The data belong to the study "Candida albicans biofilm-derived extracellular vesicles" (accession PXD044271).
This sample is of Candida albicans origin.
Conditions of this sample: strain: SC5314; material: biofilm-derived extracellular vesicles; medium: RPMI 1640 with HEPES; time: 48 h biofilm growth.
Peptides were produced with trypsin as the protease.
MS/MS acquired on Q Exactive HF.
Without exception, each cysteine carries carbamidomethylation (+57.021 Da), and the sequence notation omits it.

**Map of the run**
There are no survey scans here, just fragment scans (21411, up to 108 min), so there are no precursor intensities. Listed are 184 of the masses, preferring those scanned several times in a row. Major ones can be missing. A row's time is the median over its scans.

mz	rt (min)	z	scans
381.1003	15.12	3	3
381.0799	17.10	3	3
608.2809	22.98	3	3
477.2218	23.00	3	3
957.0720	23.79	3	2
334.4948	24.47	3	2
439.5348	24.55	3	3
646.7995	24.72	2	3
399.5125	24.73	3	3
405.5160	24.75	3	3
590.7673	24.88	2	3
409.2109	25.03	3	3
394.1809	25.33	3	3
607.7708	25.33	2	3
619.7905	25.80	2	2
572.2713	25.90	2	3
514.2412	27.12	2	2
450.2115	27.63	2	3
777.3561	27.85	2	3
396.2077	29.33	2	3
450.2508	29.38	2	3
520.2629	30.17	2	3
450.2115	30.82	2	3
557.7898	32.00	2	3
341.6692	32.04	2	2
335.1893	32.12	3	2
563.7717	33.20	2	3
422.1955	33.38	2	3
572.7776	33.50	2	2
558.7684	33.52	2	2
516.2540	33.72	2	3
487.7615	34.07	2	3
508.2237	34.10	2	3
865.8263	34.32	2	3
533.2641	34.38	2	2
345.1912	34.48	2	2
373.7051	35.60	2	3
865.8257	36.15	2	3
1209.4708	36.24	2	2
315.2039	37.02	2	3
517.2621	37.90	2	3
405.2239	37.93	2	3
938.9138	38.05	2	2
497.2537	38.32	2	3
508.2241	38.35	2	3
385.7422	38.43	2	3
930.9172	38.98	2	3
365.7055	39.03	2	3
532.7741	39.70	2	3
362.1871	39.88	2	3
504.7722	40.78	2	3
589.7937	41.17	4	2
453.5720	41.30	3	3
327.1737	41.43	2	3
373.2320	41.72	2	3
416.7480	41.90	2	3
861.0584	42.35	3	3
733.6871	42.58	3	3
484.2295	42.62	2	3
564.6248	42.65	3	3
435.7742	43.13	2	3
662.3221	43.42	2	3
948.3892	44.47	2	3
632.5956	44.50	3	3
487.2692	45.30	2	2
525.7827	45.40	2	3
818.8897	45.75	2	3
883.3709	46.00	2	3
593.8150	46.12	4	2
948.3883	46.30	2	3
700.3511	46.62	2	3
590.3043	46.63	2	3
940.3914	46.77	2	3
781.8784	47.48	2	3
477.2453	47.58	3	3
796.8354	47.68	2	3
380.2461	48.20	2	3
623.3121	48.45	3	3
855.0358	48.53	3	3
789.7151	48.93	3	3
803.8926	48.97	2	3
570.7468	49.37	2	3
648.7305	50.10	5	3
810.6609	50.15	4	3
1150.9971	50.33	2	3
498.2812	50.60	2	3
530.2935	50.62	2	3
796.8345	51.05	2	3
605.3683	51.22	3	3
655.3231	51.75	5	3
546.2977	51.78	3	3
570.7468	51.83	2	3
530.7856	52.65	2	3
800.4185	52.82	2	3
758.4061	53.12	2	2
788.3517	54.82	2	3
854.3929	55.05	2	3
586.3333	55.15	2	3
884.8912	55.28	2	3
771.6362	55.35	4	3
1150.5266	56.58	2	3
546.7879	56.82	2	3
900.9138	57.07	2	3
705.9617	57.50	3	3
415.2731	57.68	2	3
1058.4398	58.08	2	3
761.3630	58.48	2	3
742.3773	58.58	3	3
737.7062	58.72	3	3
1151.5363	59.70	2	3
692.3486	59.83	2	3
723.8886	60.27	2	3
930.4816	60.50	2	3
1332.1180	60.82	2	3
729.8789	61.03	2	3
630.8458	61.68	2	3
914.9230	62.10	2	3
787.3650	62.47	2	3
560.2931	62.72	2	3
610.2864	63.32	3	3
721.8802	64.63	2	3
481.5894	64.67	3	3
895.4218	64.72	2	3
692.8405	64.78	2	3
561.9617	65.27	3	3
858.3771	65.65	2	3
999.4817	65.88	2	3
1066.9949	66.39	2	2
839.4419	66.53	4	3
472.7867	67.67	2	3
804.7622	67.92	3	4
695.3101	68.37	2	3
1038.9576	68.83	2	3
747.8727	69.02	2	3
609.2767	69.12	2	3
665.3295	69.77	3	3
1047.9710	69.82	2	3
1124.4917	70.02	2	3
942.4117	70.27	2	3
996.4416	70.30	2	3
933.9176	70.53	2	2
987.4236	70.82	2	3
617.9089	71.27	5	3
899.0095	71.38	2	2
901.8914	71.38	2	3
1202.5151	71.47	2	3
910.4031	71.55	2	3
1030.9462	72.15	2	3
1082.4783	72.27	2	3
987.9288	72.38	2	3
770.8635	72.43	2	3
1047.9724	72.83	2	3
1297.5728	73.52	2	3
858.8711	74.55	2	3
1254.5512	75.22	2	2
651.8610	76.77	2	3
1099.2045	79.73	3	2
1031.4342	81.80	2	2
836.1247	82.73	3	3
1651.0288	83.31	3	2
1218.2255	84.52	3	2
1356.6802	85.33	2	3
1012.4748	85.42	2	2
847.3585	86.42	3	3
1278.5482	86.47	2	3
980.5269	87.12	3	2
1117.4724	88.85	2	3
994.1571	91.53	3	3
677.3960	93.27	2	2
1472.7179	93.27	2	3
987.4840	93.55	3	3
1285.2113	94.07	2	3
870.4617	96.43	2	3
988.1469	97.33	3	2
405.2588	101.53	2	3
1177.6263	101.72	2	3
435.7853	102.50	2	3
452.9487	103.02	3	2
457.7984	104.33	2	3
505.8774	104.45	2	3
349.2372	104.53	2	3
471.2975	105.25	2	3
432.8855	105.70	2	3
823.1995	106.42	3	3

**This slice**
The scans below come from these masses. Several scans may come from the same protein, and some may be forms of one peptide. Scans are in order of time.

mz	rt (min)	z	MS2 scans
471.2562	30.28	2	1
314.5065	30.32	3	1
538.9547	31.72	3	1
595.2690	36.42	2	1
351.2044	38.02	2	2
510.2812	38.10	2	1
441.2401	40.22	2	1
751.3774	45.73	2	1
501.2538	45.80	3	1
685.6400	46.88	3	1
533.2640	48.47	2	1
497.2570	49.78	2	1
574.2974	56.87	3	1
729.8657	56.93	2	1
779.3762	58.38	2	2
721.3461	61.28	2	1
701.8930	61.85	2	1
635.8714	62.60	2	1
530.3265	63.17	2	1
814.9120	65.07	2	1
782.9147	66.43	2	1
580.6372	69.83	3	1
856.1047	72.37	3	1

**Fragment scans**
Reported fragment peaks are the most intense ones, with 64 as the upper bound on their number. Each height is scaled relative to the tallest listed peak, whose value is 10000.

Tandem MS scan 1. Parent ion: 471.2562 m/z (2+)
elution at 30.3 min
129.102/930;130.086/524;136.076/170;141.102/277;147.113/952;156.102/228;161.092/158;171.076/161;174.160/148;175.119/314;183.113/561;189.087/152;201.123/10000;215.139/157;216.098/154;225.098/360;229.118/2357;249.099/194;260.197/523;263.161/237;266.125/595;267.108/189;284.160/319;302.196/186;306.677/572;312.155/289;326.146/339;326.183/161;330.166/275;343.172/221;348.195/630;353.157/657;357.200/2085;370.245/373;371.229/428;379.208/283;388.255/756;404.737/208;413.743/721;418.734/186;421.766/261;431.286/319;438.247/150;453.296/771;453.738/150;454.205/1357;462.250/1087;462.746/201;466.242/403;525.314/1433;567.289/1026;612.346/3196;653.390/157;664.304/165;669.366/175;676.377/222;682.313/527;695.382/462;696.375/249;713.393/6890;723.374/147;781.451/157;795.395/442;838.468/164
Best match: DLTSHQLK
ID confidence: very high
Explained peaks: 201.123 a2; 713.393 y6; 612.346 y5; 229.118 b2; 357.200 y6^2; 525.314 y4; 454.205 internal-TSHQ; 462.250 precursor-H2O^2; 147.113 y1; 129.102 y1-H2O; 388.255 y3; 413.743 y7^2; 353.157 internal-SHQ; 348.195 y6-H2O^2; 266.125 internal-HQ; 306.677 y5^2; 682.313 b6; 130.086 y1-NH3; 260.197 y2; 695.382 y6-H2O; 795.395 b7; 371.229 y3-NH3; 466.242 internal-SHQL; 370.245 y3-H2O; 225.098 internal-SH; 326.146 internal-TSH; 312.155 b3-H2O; 379.208 internal-HQL; 330.166 b3; 263.161 y4^2; 404.737 y7-H2O^2; 462.746 precursor-NH3^2; 664.304 b6-H2O; 171.076 internal-TS-H2O; 161.092 internal-TS-CO; 215.139 internal-LT; 189.087 internal-TS

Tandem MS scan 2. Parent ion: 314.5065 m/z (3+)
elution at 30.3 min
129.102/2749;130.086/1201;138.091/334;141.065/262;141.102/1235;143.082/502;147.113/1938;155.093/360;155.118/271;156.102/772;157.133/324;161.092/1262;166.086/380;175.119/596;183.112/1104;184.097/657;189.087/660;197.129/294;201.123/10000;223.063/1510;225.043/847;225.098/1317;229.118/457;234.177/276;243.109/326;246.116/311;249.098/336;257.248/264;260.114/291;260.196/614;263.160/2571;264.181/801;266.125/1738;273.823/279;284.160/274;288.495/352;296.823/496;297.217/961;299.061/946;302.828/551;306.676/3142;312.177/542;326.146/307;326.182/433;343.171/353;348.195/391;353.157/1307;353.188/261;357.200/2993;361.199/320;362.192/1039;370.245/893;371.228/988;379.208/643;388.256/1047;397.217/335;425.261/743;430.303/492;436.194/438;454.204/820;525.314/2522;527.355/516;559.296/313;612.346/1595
The same neutral mass as scan 1, at another charge and at about the same time. Recurring here: scan 1's y1, y2, y3, y4, y4^2, y5, y5^2 and y6^2.
Best match: DLTSHQLK
ID confidence: very high
Explained peaks: 201.123 a2; 306.676 y5^2; 357.200 y6^2; 129.102 y1-H2O; 263.160 y4^2; 525.314 y4; 147.113 y1; 266.125 internal-HQ; 612.346 y5; 225.098 internal-SH; 353.157 internal-SHQ; 161.092 internal-TS-CO; 130.086 y1-NH3; 388.256 y3; 371.228 y3-NH3; 370.245 y3-H2O; 454.204 internal-TSHQ; 189.087 internal-TS; 379.208 internal-HQL; 260.196 y2; 229.118 b2; 348.195 y6-H2O^2; 326.146 internal-TSH

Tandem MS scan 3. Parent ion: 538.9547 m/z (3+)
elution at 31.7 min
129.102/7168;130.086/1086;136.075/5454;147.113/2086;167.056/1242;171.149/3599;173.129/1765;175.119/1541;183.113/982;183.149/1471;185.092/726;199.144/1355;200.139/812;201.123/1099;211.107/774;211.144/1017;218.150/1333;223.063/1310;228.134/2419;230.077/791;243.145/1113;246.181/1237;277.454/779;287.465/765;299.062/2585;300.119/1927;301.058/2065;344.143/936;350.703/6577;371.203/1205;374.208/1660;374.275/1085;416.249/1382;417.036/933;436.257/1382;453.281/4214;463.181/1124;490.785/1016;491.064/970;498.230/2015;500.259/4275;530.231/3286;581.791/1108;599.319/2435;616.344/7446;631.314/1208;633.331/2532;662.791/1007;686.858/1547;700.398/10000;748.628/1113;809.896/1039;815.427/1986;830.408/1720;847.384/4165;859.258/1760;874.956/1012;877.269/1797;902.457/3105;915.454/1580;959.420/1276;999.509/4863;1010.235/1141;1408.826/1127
Best match: KNPIYPSDPNDVKK
ID confidence: very high
Explained peaks: 700.398 y6; 616.344 b5; 129.102 y1-H2O; 350.703 y6^2; 136.075 immonium Y; 999.509 y9; 500.259 y9^2; 453.281 b4; 902.457 y8; 599.319 b5-NH3; 147.113 y1; 815.427 y7; 300.119 internal-PSD; 374.208 internal-PIY; 915.454 b8; 686.858 y12^2; 183.149 internal-PI-CO; 436.257 b4-NH3; 463.181 internal-YPSD; 243.145 b2; 581.791 y10^2; 130.086 y1-NH3; 374.275 y3; 211.144 internal-PI; 230.077 internal-ND; 185.092 internal-PS

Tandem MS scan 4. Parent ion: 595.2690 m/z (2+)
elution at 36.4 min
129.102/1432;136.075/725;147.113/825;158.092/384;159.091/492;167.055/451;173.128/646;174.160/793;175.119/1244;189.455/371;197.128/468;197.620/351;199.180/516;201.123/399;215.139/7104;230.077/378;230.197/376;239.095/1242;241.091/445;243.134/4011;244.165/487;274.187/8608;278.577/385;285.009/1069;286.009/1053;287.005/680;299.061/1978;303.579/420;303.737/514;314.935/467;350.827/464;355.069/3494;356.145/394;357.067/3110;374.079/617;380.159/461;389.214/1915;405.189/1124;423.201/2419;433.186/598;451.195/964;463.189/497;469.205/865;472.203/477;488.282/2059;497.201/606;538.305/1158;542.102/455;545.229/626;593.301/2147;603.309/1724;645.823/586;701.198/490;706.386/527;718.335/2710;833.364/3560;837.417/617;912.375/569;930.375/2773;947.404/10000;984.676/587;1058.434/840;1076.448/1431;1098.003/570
Best match: LENDDDVDVR
ID confidence: very high
Explained peaks: 947.404 y8; 274.187 y2; 215.139 a2; 243.134 b2; 833.364 y7; 930.375 y8-NH3; 718.335 y6; 488.282 y4; 389.214 y3; 603.309 y5; 1076.448 y9; 175.119 y1; 1058.434 y9-H2O; 472.203 b4; 158.092 y1-NH3; 230.077 internal-ND

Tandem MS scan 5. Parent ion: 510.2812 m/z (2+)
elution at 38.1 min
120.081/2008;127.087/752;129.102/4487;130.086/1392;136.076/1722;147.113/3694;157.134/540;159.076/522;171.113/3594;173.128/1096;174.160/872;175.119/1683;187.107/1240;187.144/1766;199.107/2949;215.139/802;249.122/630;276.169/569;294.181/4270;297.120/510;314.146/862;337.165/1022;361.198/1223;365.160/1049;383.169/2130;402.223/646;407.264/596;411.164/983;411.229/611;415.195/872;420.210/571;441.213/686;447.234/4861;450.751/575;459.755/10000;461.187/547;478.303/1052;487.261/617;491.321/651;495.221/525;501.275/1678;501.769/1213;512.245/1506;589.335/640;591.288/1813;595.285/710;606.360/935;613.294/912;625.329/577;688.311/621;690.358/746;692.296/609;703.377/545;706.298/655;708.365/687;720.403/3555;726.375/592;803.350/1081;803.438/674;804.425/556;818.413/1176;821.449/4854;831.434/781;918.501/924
Best match: TPTNQAIFK
ID confidence: very high
Explained peaks: 459.755 y8^2; 821.449 y7; 129.102 y1-H2O; 294.181 y2; 147.113 y1; 171.113 a2; 720.403 y6; 199.107 b2; 120.081 immonium F; 501.275 precursor-H2O^2; 512.245 internal-PTNQA; 130.086 y1-NH3; 501.769 precursor-NH3^2; 478.303 y4; 606.360 y5; 918.501 y8; 613.294 b6; 415.195 internal-TNQA; 314.146 internal-NQA; 595.285 b6-H2O; 708.365 b7-H2O; 803.438 y7-H2O; 402.223 y7-H2O^2; 589.335 y5-NH3; 411.229 y7^2; 407.264 y3; 726.375 b7; 625.329 internal-PTNQAI; 450.751 y8-H2O^2; 276.169 y2-H2O; 804.425 y7-NH3; 703.377 y6-NH3

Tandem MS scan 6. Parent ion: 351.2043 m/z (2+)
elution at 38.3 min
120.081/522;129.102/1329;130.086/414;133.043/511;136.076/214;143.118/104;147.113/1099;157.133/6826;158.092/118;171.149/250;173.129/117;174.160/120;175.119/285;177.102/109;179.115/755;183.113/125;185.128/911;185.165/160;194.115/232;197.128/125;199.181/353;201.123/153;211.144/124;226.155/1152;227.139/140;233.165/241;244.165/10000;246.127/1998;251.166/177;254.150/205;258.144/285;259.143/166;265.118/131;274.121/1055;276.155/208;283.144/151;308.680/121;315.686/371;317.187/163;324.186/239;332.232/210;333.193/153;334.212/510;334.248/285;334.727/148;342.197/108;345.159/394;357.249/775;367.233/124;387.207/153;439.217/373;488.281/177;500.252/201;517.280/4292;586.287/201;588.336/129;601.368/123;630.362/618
Best match: none found

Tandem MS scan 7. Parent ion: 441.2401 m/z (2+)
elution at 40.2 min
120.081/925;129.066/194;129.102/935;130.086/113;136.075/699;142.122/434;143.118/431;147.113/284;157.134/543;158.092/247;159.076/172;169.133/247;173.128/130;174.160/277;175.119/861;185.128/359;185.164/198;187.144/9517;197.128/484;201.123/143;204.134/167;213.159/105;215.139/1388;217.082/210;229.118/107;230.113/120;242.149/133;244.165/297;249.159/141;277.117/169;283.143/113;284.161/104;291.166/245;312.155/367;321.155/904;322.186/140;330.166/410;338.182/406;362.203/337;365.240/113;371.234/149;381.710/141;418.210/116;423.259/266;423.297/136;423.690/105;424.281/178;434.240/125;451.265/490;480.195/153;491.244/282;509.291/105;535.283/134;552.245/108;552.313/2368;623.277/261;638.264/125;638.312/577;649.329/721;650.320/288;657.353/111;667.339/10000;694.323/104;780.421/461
Best match: TIDTIYR
ID confidence: very high
Explained peaks: 667.339 y5; 187.144 a2; 552.313 y4; 215.139 b2; 321.155 y2-NH3; 175.119 y1; 649.329 y5-H2O; 136.075 immonium Y; 451.265 y3; 197.128 b2-H2O; 780.421 y6; 330.166 b3; 338.182 y2; 312.155 b3-H2O; 158.092 y1-NH3; 217.082 internal-DT; 201.123 internal-ID-CO; 381.710 y6-H2O^2; 535.283 y4-NH3; 434.240 y3-NH3; 229.118 internal-ID

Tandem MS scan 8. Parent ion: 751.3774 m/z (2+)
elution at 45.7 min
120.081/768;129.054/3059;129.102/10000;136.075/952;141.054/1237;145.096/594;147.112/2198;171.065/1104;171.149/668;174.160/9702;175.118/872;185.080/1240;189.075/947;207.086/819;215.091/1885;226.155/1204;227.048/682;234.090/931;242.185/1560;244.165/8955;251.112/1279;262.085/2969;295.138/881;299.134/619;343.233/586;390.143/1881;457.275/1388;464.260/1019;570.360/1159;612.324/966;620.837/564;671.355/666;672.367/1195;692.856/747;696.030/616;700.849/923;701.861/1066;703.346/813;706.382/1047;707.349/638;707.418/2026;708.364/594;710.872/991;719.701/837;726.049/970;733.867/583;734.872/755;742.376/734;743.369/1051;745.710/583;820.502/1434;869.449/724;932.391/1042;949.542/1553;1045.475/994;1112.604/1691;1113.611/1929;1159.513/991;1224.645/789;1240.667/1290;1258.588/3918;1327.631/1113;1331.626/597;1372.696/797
Best match: TCQYELHINVPK
ID confidence: very high
Explained peaks: 129.102 y1-H2O; 244.165 y2; 1258.588 b10; 262.085 b2; 147.112 y1; 707.418 y6; 1113.611 y9+i; 390.143 b3; 1112.604 y9; 949.542 y8; 820.502 y7; 457.275 y4; 1240.667 y10; 226.155 y2-H2O; 570.360 y5; 932.391 b7; 464.260 internal-HINV; 1045.475 b8; 1159.513 b9; 612.324 y10-NH3^2; 136.075 immonium Y; 234.090 a2; 700.849 y11^2; 742.376 precursor-H2O^2; 343.233 y3; 620.837 y10^2

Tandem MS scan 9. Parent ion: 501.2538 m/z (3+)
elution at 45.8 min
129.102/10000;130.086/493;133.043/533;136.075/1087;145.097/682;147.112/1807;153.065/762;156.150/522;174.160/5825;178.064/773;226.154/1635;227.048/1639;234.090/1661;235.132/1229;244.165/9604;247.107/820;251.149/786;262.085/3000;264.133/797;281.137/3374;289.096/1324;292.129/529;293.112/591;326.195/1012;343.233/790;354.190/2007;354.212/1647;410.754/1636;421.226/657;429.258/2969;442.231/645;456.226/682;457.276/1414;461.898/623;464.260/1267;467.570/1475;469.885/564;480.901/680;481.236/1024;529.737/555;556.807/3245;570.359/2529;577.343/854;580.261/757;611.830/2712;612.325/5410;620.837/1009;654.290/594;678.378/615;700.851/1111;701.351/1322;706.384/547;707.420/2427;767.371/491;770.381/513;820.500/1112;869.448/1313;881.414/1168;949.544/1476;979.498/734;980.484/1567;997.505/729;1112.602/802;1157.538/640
Same neutral mass as scan 8, in a different charge state and at about the same time. The peaks in common include that scan's y4, y5, y6, y7, y8, y9, y10^2 and y11^2.
Best match: TCQYELHINVPK
ID confidence: very high
Explained peaks: 129.102 y1-H2O; 244.165 y2; 612.325 y10-NH3^2; 556.807 y9^2; 262.085 b2; 611.830 y10-H2O^2; 570.359 y5; 707.420 y6; 147.112 y1; 234.090 a2; 354.212 y6^2; 410.754 y7^2; 226.154 y2-H2O; 949.544 y8; 467.570 y11^3; 457.276 y4; 289.096 internal-CQ; 701.351 y11^2+i; 464.260 internal-HINV; 820.500 y7; 700.851 y11^2; 136.075 immonium Y; 620.837 y10^2; 1112.602 y9; 264.133 internal-QY-CO; 343.233 y3; 251.149 internal-LH; 580.261 b9^2; 293.112 internal-YE; 133.043 immonium C(cam); 292.129 internal-QY; 130.086 y1-NH3

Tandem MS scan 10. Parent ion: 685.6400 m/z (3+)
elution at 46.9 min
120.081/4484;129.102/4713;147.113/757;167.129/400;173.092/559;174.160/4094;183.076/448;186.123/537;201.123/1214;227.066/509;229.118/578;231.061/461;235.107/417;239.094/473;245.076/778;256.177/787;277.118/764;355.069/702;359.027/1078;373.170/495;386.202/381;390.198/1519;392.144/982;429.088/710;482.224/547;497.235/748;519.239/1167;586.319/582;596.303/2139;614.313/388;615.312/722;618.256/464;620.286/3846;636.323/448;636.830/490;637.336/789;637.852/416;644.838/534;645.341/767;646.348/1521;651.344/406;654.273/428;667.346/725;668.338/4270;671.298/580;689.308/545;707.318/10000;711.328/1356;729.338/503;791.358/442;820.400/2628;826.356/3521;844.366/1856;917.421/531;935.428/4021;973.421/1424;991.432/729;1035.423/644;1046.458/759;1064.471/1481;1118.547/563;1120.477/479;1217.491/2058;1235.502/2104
Best match: EAGKEVDDFEDLSTENEK
ID confidence: very high
Explained peaks: 707.318 y6; 129.102 y1-H2O; 120.081 immonium F; 935.428 y8; 620.286 y5; 826.356 b8-H2O; 820.400 y7; 596.303 b6-H2O; 1235.502 b11; 1217.491 b11-H2O; 844.366 b8; 390.198 y3; 1064.471 y9; 973.421 b9-H2O; 711.328 b7-H2O; 201.123 internal-LS; 519.239 y4; 392.144 internal-DFE; 245.076 internal-ED; 277.118 internal-FE; 1046.458 y9-H2O; 147.113 y1; 497.235 b5-H2O; 991.432 b9; 586.319 a6; 229.118 internal-EV; 173.092 a2; 689.308 y6-H2O; 186.123 internal-GK; 917.421 y8-H2O; 227.066 internal-ED-H2O; 729.338 b7; 373.170 y3-NH3; 1120.477 b10; 618.256 b11^2; 231.061 internal-DD; 183.076 b2-H2O; 614.313 b6; 386.202 b4

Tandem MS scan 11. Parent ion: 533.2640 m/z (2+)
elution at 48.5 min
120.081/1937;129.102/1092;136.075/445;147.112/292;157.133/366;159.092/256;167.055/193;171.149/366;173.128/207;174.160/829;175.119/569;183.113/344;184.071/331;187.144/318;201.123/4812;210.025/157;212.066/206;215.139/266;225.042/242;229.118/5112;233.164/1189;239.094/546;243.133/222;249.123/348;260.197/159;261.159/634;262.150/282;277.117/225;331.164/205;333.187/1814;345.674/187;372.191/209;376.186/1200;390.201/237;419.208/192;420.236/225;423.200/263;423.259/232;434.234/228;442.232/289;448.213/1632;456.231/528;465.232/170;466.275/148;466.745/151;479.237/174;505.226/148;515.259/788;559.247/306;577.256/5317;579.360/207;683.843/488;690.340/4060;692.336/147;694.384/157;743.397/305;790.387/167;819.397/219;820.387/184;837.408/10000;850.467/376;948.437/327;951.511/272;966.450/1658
Best match: VEFLEDASR
ID confidence: very high
Explained peaks: 837.408 y7; 577.256 y5; 229.118 b2; 201.123 a2; 690.340 y6; 120.081 immonium F; 333.187 y3; 966.450 y8; 448.213 y4; 376.186 b3; 233.164 internal-FL-CO; 261.159 internal-FL; 175.119 y1; 249.123 internal-EF-CO; 948.437 y8-H2O; 559.247 y5-H2O; 262.150 y2; 215.139 internal-LE-CO; 390.201 internal-EFL; 277.117 internal-EF; 243.133 internal-LE; 819.397 y7-H2O; 372.191 internal-EFL-H2O; 419.208 y7^2; 345.674 y6^2; 820.387 y7-NH3; 505.226 internal-FLED

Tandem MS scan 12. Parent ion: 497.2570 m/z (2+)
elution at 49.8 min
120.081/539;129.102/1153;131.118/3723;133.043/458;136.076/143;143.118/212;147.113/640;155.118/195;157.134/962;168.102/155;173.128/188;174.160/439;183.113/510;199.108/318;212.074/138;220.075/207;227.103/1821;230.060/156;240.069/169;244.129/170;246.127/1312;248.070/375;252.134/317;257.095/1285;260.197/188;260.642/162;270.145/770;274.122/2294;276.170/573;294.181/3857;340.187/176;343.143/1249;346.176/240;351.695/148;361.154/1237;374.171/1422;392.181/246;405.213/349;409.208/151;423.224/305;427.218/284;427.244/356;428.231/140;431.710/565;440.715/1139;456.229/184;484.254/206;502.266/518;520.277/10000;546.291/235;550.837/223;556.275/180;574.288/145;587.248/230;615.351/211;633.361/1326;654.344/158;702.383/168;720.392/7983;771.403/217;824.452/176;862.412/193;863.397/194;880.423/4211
Best match: LCSLPEFK
ID confidence: very high
Explained peaks: 520.277 y4; 720.392 y6; 880.423 y7; 294.181 y2; 274.122 b2; 227.103 internal-PE; 374.171 internal-PEF; 633.361 y5; 246.127 a2; 343.143 b3-H2O; 361.154 b3; 129.102 y1-H2O; 440.715 y7^2; 147.113 y1; 276.170 y2-H2O; 431.710 y7-H2O^2; 120.081 immonium F; 502.266 y4-H2O; 133.043 immonium C(cam); 248.070 internal-CS; 405.213 y3-H2O; 199.108 internal-PE-CO; 423.224 y3; 427.218 internal-SLPE; 615.351 y5-H2O; 220.075 internal-CS-CO; 863.397 y7-NH3; 862.412 y7-H2O; 456.229 b4-H2O; 340.187 internal-LPE; 702.383 y6-H2O; 260.642 y4^2; 230.060 internal-CS-H2O; 351.695 y6-H2O^2

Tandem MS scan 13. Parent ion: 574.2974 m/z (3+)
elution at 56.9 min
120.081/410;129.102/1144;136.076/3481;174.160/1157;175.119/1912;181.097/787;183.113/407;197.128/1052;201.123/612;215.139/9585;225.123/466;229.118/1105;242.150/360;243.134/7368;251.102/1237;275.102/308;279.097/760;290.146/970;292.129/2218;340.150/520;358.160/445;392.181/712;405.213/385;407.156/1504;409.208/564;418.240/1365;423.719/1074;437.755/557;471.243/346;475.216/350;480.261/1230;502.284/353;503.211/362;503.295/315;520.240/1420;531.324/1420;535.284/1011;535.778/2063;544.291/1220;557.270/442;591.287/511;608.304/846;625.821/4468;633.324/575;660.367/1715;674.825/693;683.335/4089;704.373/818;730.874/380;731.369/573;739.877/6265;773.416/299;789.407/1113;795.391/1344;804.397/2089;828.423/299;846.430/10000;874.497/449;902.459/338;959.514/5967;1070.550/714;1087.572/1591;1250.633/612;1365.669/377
Best match: LELDYQLGEEIKDR
ID confidence: very high
Explained peaks: 846.430 y7; 215.139 a2; 243.134 b2; 739.877 y12^2; 959.514 y8; 625.821 y10^2; 683.335 y11^2; 136.076 immonium Y; 292.129 internal-YQ; 804.397 y13^2; 535.778 y9-NH3^2; 175.119 y1; 660.367 y5; 1087.572 y9; 407.156 internal-DYQ; 520.240 internal-LDYQ; 531.324 y4; 418.240 y3; 795.391 y13-H2O^2; 251.102 internal-DY-CO; 480.261 y8^2; 544.291 y9^2; 789.407 y6; 229.118 internal-LD; 423.719 y7^2; 535.284 y9-H2O^2; 290.146 y2; 279.097 internal-DY; 1070.550 y9-NH3; 392.181 internal-LDY; 674.825 y11-NH3^2; 201.123 internal-LD-CO; 1250.633 y10; 731.369 y12-NH3^2; 340.150 internal-ELD-H2O; 225.123 b2-H2O; 358.160 internal-ELD; 405.213 internal-YQL; 730.874 y12-H2O^2; 1365.669 y11; 242.150 internal-QL; 471.243 b4; 828.423 y7-H2O

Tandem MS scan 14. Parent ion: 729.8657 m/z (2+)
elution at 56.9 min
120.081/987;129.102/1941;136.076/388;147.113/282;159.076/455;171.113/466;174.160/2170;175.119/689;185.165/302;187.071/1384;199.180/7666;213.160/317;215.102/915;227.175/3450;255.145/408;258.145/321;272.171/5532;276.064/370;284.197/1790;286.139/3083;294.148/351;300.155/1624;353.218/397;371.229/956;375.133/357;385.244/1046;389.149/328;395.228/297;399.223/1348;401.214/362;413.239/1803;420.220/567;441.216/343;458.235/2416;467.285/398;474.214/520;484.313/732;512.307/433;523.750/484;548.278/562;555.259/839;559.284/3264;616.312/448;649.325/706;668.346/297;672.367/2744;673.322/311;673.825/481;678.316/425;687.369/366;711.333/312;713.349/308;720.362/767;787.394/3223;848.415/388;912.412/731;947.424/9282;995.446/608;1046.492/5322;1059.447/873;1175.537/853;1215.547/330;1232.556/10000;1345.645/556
Best match: LLGEVCDLTGEPR
ID confidence: very high
Explained peaks: 1232.556 y11; 947.424 y8; 199.180 a2; 272.171 y2; 1046.492 y9; 227.175 b2; 559.284 y5; 787.394 y7; 672.367 y6; 458.235 y4; 413.239 b4; 284.197 b3; 300.155 internal-LGE; 187.071 internal-GE; 385.244 a4; 1175.537 y10; 484.313 a5; 175.119 y1; 1345.645 y12; 474.214 y8^2; 523.750 y9^2; 673.825 y12^2+i; 171.113 internal-LG; 159.076 internal-TG; 512.307 b5; 255.145 y2-NH3; 276.064 internal-CD; 401.214 y3; 375.133 internal-VCD; 389.149 internal-EVC; 673.322 y12^2; 395.228 b4-H2O
Further peaks fit a co-eluting peptide: VDALM(ox)DEINFM(ox)K [z=2] - 147.113 y1; 215.102 b2; 286.139 b3; 294.148 y2; 399.223 b4; 441.216 y3; 555.259 y4; 668.346 y5; 912.412 y7; 1059.447 y8

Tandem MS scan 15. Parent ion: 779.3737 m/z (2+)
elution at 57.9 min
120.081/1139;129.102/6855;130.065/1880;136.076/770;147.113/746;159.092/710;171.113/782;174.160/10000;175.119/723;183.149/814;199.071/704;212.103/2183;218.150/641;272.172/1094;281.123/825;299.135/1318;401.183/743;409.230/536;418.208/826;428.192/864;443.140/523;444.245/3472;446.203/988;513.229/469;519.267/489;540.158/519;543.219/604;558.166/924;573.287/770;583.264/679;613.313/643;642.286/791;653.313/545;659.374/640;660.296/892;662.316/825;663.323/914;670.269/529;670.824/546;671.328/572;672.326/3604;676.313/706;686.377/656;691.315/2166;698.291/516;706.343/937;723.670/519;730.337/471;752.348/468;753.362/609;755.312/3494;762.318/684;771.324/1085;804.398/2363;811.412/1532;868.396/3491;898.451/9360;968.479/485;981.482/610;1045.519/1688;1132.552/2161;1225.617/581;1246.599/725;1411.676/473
Best match: VDPNSFPDIEPEAK
ID confidence: very high
Explained peaks: 898.451 y8; 129.102 y1-H2O; 672.326 y12^2; 444.245 y4; 1132.552 y10; 1045.519 y9; 299.135 internal-PNS; 120.081 immonium F; 446.203 internal-PNSF; 663.323 y12-H2O^2; 660.296 b6; 281.123 internal-PNS-H2O; 642.286 b6-H2O; 573.287 y5; 147.113 y1; 1246.599 y11; 686.377 y6; 218.150 y2; 513.229 b5

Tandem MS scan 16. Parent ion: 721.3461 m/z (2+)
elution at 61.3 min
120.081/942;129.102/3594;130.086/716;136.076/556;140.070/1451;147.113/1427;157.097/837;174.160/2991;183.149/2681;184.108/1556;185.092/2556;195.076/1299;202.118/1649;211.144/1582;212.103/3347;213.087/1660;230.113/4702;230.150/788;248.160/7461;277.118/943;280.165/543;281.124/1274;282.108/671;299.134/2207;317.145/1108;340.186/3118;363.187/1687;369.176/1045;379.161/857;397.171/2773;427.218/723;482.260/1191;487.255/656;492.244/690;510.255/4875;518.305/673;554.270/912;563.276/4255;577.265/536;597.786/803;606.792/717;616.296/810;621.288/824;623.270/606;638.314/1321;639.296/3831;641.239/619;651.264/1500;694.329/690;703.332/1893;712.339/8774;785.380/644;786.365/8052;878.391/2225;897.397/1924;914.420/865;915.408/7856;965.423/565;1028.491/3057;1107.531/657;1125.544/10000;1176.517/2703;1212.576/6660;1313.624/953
Best match: QTSPLEFEFDTK
ID confidence: very high
Explained peaks: 1125.544 y9; 712.339 precursor-H2O^2; 786.365 y6; 915.408 y7; 248.160 y2; 1212.576 y10; 510.255 y4; 230.113 b2; 563.276 y9^2; 639.296 y5; 129.102 y1-H2O; 212.103 b2-H2O; 340.186 internal-PLE; 1028.491 y8; 397.171 b4-NH3; 1176.517 b10-H2O; 183.149 internal-PL-CO; 185.092 internal-SP; 299.134 b3-H2O; 897.397 y7-H2O; 363.187 y3; 213.087 b2-NH3; 202.118 a2; 211.144 internal-PL; 147.113 y1; 638.314 b6-H2O; 317.145 b3; 1313.624 y11; 277.118 internal-EF; 120.081 immonium F; 554.270 y9-H2O^2; 914.420 b8-H2O; 157.097 internal-SP-CO; 621.288 y5-H2O; 616.296 internal-PLEFE; 597.786 y10-H2O^2; 230.150 y2-H2O; 427.218 internal-SPLE; 606.792 y10^2; 130.086 y1-NH3; 492.244 y4-H2O; 1107.531 y9-H2O; 487.255 internal-PLEF; 785.380 b7-H2O

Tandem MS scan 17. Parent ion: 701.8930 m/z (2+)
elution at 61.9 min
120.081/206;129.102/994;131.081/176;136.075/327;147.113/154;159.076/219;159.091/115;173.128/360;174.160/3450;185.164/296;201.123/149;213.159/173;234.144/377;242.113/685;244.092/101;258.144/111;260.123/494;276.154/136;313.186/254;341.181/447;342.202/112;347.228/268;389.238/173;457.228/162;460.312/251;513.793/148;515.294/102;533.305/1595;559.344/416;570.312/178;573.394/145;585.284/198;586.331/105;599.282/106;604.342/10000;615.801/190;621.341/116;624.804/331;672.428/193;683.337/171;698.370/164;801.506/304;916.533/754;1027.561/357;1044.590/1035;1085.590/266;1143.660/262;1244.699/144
Best match: SATVQDVEILISK
ID confidence: very high
Explained peaks: 1044.590 y9; 129.102 y1-H2O; 916.533 y8; 242.113 b3-H2O; 260.123 b3; 341.181 b4-H2O; 234.144 y2; 1027.561 y9-NH3; 801.506 y7; 347.228 y3; 1143.660 y10; 460.312 y4; 159.076 b2; 131.081 a2; 683.337 b7-H2O; 457.228 internal-DVEI; 147.113 y1; 513.793 y9-H2O^2; 573.394 y5; 1244.699 y11; 342.202 internal-VEI

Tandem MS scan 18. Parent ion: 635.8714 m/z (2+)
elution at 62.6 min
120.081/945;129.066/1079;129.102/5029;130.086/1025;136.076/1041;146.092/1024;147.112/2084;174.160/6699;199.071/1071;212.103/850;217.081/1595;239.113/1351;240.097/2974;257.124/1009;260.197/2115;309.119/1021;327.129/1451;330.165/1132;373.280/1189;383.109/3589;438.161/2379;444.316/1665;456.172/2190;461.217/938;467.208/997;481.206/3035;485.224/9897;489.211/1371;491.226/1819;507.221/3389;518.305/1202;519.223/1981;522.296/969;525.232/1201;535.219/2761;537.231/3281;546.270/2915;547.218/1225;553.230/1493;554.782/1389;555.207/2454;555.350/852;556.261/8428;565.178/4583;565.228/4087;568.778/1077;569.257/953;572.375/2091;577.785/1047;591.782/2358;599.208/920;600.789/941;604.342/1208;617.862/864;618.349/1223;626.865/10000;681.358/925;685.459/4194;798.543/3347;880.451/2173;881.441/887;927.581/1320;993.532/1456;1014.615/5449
Best match: QQSELIQALLK
ID confidence: very high
Explained peaks: 626.865 precursor-H2O^2; 1014.615 y9; 129.102 y1-H2O; 685.459 y6; 798.543 y7; 240.097 b2-NH3; 456.172 b4-NH3; 880.451 b8-H2O; 260.197 y2; 572.375 y5; 147.112 y1; 444.316 y4; 993.532 b9-H2O; 327.129 b3-NH3; 239.113 b2-H2O; 927.581 y8; 373.280 y3; 330.165 internal-SEL; 130.086 y1-NH3; 257.124 b2; 569.257 b5-NH3; 681.358 b6-H2O; 881.441 b8-NH3; 555.350 y5-NH3

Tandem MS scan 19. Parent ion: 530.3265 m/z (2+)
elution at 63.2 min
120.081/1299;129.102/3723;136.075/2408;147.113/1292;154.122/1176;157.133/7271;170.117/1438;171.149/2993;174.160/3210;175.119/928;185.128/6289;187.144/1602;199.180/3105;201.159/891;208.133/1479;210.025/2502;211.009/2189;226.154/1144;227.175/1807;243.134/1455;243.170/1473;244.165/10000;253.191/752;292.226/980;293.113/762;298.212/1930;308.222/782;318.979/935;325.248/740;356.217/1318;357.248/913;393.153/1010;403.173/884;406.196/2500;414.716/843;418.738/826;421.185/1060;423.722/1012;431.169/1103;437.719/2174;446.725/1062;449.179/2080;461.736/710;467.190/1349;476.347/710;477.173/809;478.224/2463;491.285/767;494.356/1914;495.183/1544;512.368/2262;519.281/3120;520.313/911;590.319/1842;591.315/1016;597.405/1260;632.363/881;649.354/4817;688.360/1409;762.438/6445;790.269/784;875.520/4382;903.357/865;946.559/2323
Best match: LAIIEYIPK
ID confidence: very high
Explained peaks: 244.165 y2; 157.133 a2; 762.438 y6; 185.128 b2; 649.354 y5; 875.520 y7; 129.102 y1-H2O; 519.281 internal-IIEY; 406.196 internal-IEY; 136.075 immonium Y; 946.559 y8; 298.212 b3; 356.217 internal-IIE; 147.113 y1; 226.154 y2-H2O; 357.248 y3; 520.313 y4

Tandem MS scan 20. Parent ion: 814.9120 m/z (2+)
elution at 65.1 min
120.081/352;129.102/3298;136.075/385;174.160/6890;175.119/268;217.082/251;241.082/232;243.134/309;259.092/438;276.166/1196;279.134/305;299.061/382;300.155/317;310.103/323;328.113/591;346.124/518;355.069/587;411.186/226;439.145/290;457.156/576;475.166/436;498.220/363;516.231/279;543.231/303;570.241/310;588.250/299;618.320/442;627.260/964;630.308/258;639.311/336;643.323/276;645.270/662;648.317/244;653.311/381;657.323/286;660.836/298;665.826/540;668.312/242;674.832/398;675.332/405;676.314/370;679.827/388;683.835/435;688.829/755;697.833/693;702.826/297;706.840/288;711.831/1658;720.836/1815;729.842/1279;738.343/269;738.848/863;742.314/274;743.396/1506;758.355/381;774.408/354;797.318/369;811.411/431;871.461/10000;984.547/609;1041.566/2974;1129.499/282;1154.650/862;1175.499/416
Best match: ESEELGLPGVNLDTR
ID confidence: very high
Explained peaks: 871.461 y8; 1041.566 y10; 276.166 y2; 627.260 b6-H2O; 1154.650 y11; 645.270 b6; 984.547 y9; 328.113 b3-H2O; 457.156 b4-H2O; 346.124 b3; 618.320 y5; 259.092 internal-EE; 475.166 b4; 758.355 b7; 774.408 y7; 300.155 internal-ELG; 570.241 b5-H2O; 243.134 internal-EL; 588.250 b5; 175.119 y1; 217.082 b2; 241.082 internal-EE-H2O

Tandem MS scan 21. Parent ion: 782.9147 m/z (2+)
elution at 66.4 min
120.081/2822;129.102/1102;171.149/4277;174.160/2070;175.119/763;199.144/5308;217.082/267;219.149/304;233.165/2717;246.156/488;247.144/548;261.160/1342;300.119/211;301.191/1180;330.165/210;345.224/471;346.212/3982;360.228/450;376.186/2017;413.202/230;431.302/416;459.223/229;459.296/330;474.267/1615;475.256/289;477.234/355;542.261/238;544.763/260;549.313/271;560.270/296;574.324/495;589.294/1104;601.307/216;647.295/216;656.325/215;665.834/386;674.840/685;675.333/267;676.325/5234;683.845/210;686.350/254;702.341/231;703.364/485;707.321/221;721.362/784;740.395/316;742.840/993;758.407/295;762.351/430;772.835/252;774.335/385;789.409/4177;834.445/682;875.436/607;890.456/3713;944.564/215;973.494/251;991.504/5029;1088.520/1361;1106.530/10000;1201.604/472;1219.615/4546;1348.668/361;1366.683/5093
Best match: VVFLDTTISDEVAR
ID confidence: very high
Explained peaks: 1106.530 y10; 199.144 b2; 676.325 y6; 1366.683 y12; 991.504 y9; 1219.615 y11; 171.149 a2; 789.409 y7; 346.212 b3; 890.456 y8; 120.081 immonium F; 233.165 internal-FL-CO; 376.186 internal-FLD; 474.267 y4; 1088.520 y10-H2O; 261.160 internal-FL; 589.294 y5; 175.119 y1; 674.840 y12-H2O^2; 247.144 internal-VF; 574.324 b5; 246.156 y2; 1201.604 y11-H2O; 345.224 y3; 360.228 internal-VFL; 431.302 a4; 1348.668 y12-H2O; 477.234 internal-FLDT; 459.296 b4; 219.149 internal-VF-CO; 758.407 b7-H2O; 475.256 internal-VFLD; 217.082 internal-DT; 675.333 y12-NH3^2; 544.763 y10-H2O^2; 973.494 y9-H2O; 601.307 y11-H2O^2; 683.845 y12^2; 330.165 internal-LDT

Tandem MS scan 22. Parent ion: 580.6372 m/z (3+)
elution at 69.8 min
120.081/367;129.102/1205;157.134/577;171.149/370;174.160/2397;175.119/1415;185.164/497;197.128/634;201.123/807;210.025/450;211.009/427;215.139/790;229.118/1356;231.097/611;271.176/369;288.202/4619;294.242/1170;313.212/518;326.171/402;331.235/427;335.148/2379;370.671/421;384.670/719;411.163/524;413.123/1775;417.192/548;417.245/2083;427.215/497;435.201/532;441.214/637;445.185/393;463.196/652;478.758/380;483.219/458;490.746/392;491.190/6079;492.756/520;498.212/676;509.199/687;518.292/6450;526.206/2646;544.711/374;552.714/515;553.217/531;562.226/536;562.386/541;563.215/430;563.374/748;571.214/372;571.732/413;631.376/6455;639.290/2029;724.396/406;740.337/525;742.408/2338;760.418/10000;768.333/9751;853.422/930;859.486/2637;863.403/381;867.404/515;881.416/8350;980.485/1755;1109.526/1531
Best match: CDHILEIVELTEIR
ID confidence: very high
Explained peaks: 760.418 y6; 768.333 b6; 881.416 b7; 631.376 y5; 518.292 y4; 288.202 y2; 526.206 b4; 859.486 y7; 742.408 y6-H2O; 417.245 y3; 639.290 b5; 413.123 b3; 980.485 b8; 1109.526 b9; 175.119 y1; 229.118 internal-VE; 853.422 a7; 201.123 internal-VE-CO; 215.139 internal-LT; 384.670 b6^2; 498.212 a4; 441.214 b7^2; 197.128 internal-LT-H2O; 231.097 internal-TE; 740.337 a6; 490.746 b8^2; 863.403 b7-H2O; 271.176 y2-NH3

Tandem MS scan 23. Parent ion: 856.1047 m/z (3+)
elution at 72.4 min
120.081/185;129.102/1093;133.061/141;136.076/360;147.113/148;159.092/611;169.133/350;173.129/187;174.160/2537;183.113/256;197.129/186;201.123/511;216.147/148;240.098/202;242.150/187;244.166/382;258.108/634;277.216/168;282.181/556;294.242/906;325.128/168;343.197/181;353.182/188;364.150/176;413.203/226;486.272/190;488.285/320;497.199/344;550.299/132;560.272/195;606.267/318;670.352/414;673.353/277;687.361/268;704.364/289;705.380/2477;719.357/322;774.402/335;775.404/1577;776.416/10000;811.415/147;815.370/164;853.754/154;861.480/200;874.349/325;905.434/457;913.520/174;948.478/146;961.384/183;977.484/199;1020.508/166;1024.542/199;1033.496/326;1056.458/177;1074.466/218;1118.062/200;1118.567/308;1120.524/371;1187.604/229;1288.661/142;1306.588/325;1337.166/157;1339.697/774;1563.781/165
Best match: no confident match

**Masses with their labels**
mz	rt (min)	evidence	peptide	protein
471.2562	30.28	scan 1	DLTSHQLK	YOS9
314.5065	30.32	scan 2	DLTSHQLK	YOS9
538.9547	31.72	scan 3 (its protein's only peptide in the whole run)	KNPIYPSDPNDVKK	NADH-ubiquinone oxidoreductase (Q5A222) (rests on one peptide)
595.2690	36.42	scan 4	LENDDDVDVR	TPD3
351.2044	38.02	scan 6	unknown	-
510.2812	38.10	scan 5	TPTNQAIFK	DPS1-1
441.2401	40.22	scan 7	TIDTIYR	YOS9
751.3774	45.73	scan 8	TCQYELHINVPK	YOS9
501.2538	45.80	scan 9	TCQYELHINVPK	YOS9
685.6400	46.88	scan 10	EAGKEVDDFEDLSTENEK	DPS1-1
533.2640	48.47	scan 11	VEFLEDASR	RPS28B
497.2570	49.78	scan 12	LCSLPEFK	YOS9
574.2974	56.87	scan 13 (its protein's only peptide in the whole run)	LELDYQLGEEIKDR	NAP1 (rests on one peptide)
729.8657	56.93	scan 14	LLGEVCDLTGEPR	YOS9
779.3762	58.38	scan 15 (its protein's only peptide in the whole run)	VDPNSFPDIEPEAK	ASR3 (rests on one peptide)
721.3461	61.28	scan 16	QTSPLEFEFDTK	YOS9
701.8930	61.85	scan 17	SATVQDVEILISK	DPS1-1
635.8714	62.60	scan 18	QQSELIQALLK	DPS1-1
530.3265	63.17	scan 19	LAIIEYIPK	TPD3
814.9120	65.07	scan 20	ESEELGLPGVNLDTR	DPS1-1
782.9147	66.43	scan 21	VVFLDTTISDEVAR	YOS9
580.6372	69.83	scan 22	CDHILEIVELTEIR	YOS9
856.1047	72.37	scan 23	unknown	-

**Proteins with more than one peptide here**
- Scans 1, 2, 7, 8, 9, 12, 14, 16, 21 and 22: 8 peptides of Protein OS-9 homolog (YOS9, Q5ACR4). These scans cover residues 19-26, 29-42, 169-180 and 188-241 of its 258 residues.
- Scans 4 and 19: 2 peptides of Protein phosphatase 2A structural subunit (TPD3, Q5ADN1). These scans cover residues 438-446 and 619-628 of its 643 residues.
- Scans 5, 10, 17, 18 and 20: 5 peptides of Aspartate--tRNA ligase, cytoplasmic (DPS1-1, Q59UF7). These scans cover residues 150-160, 202-214, 238-252, 262-270 and 432-449 of its 578 residues.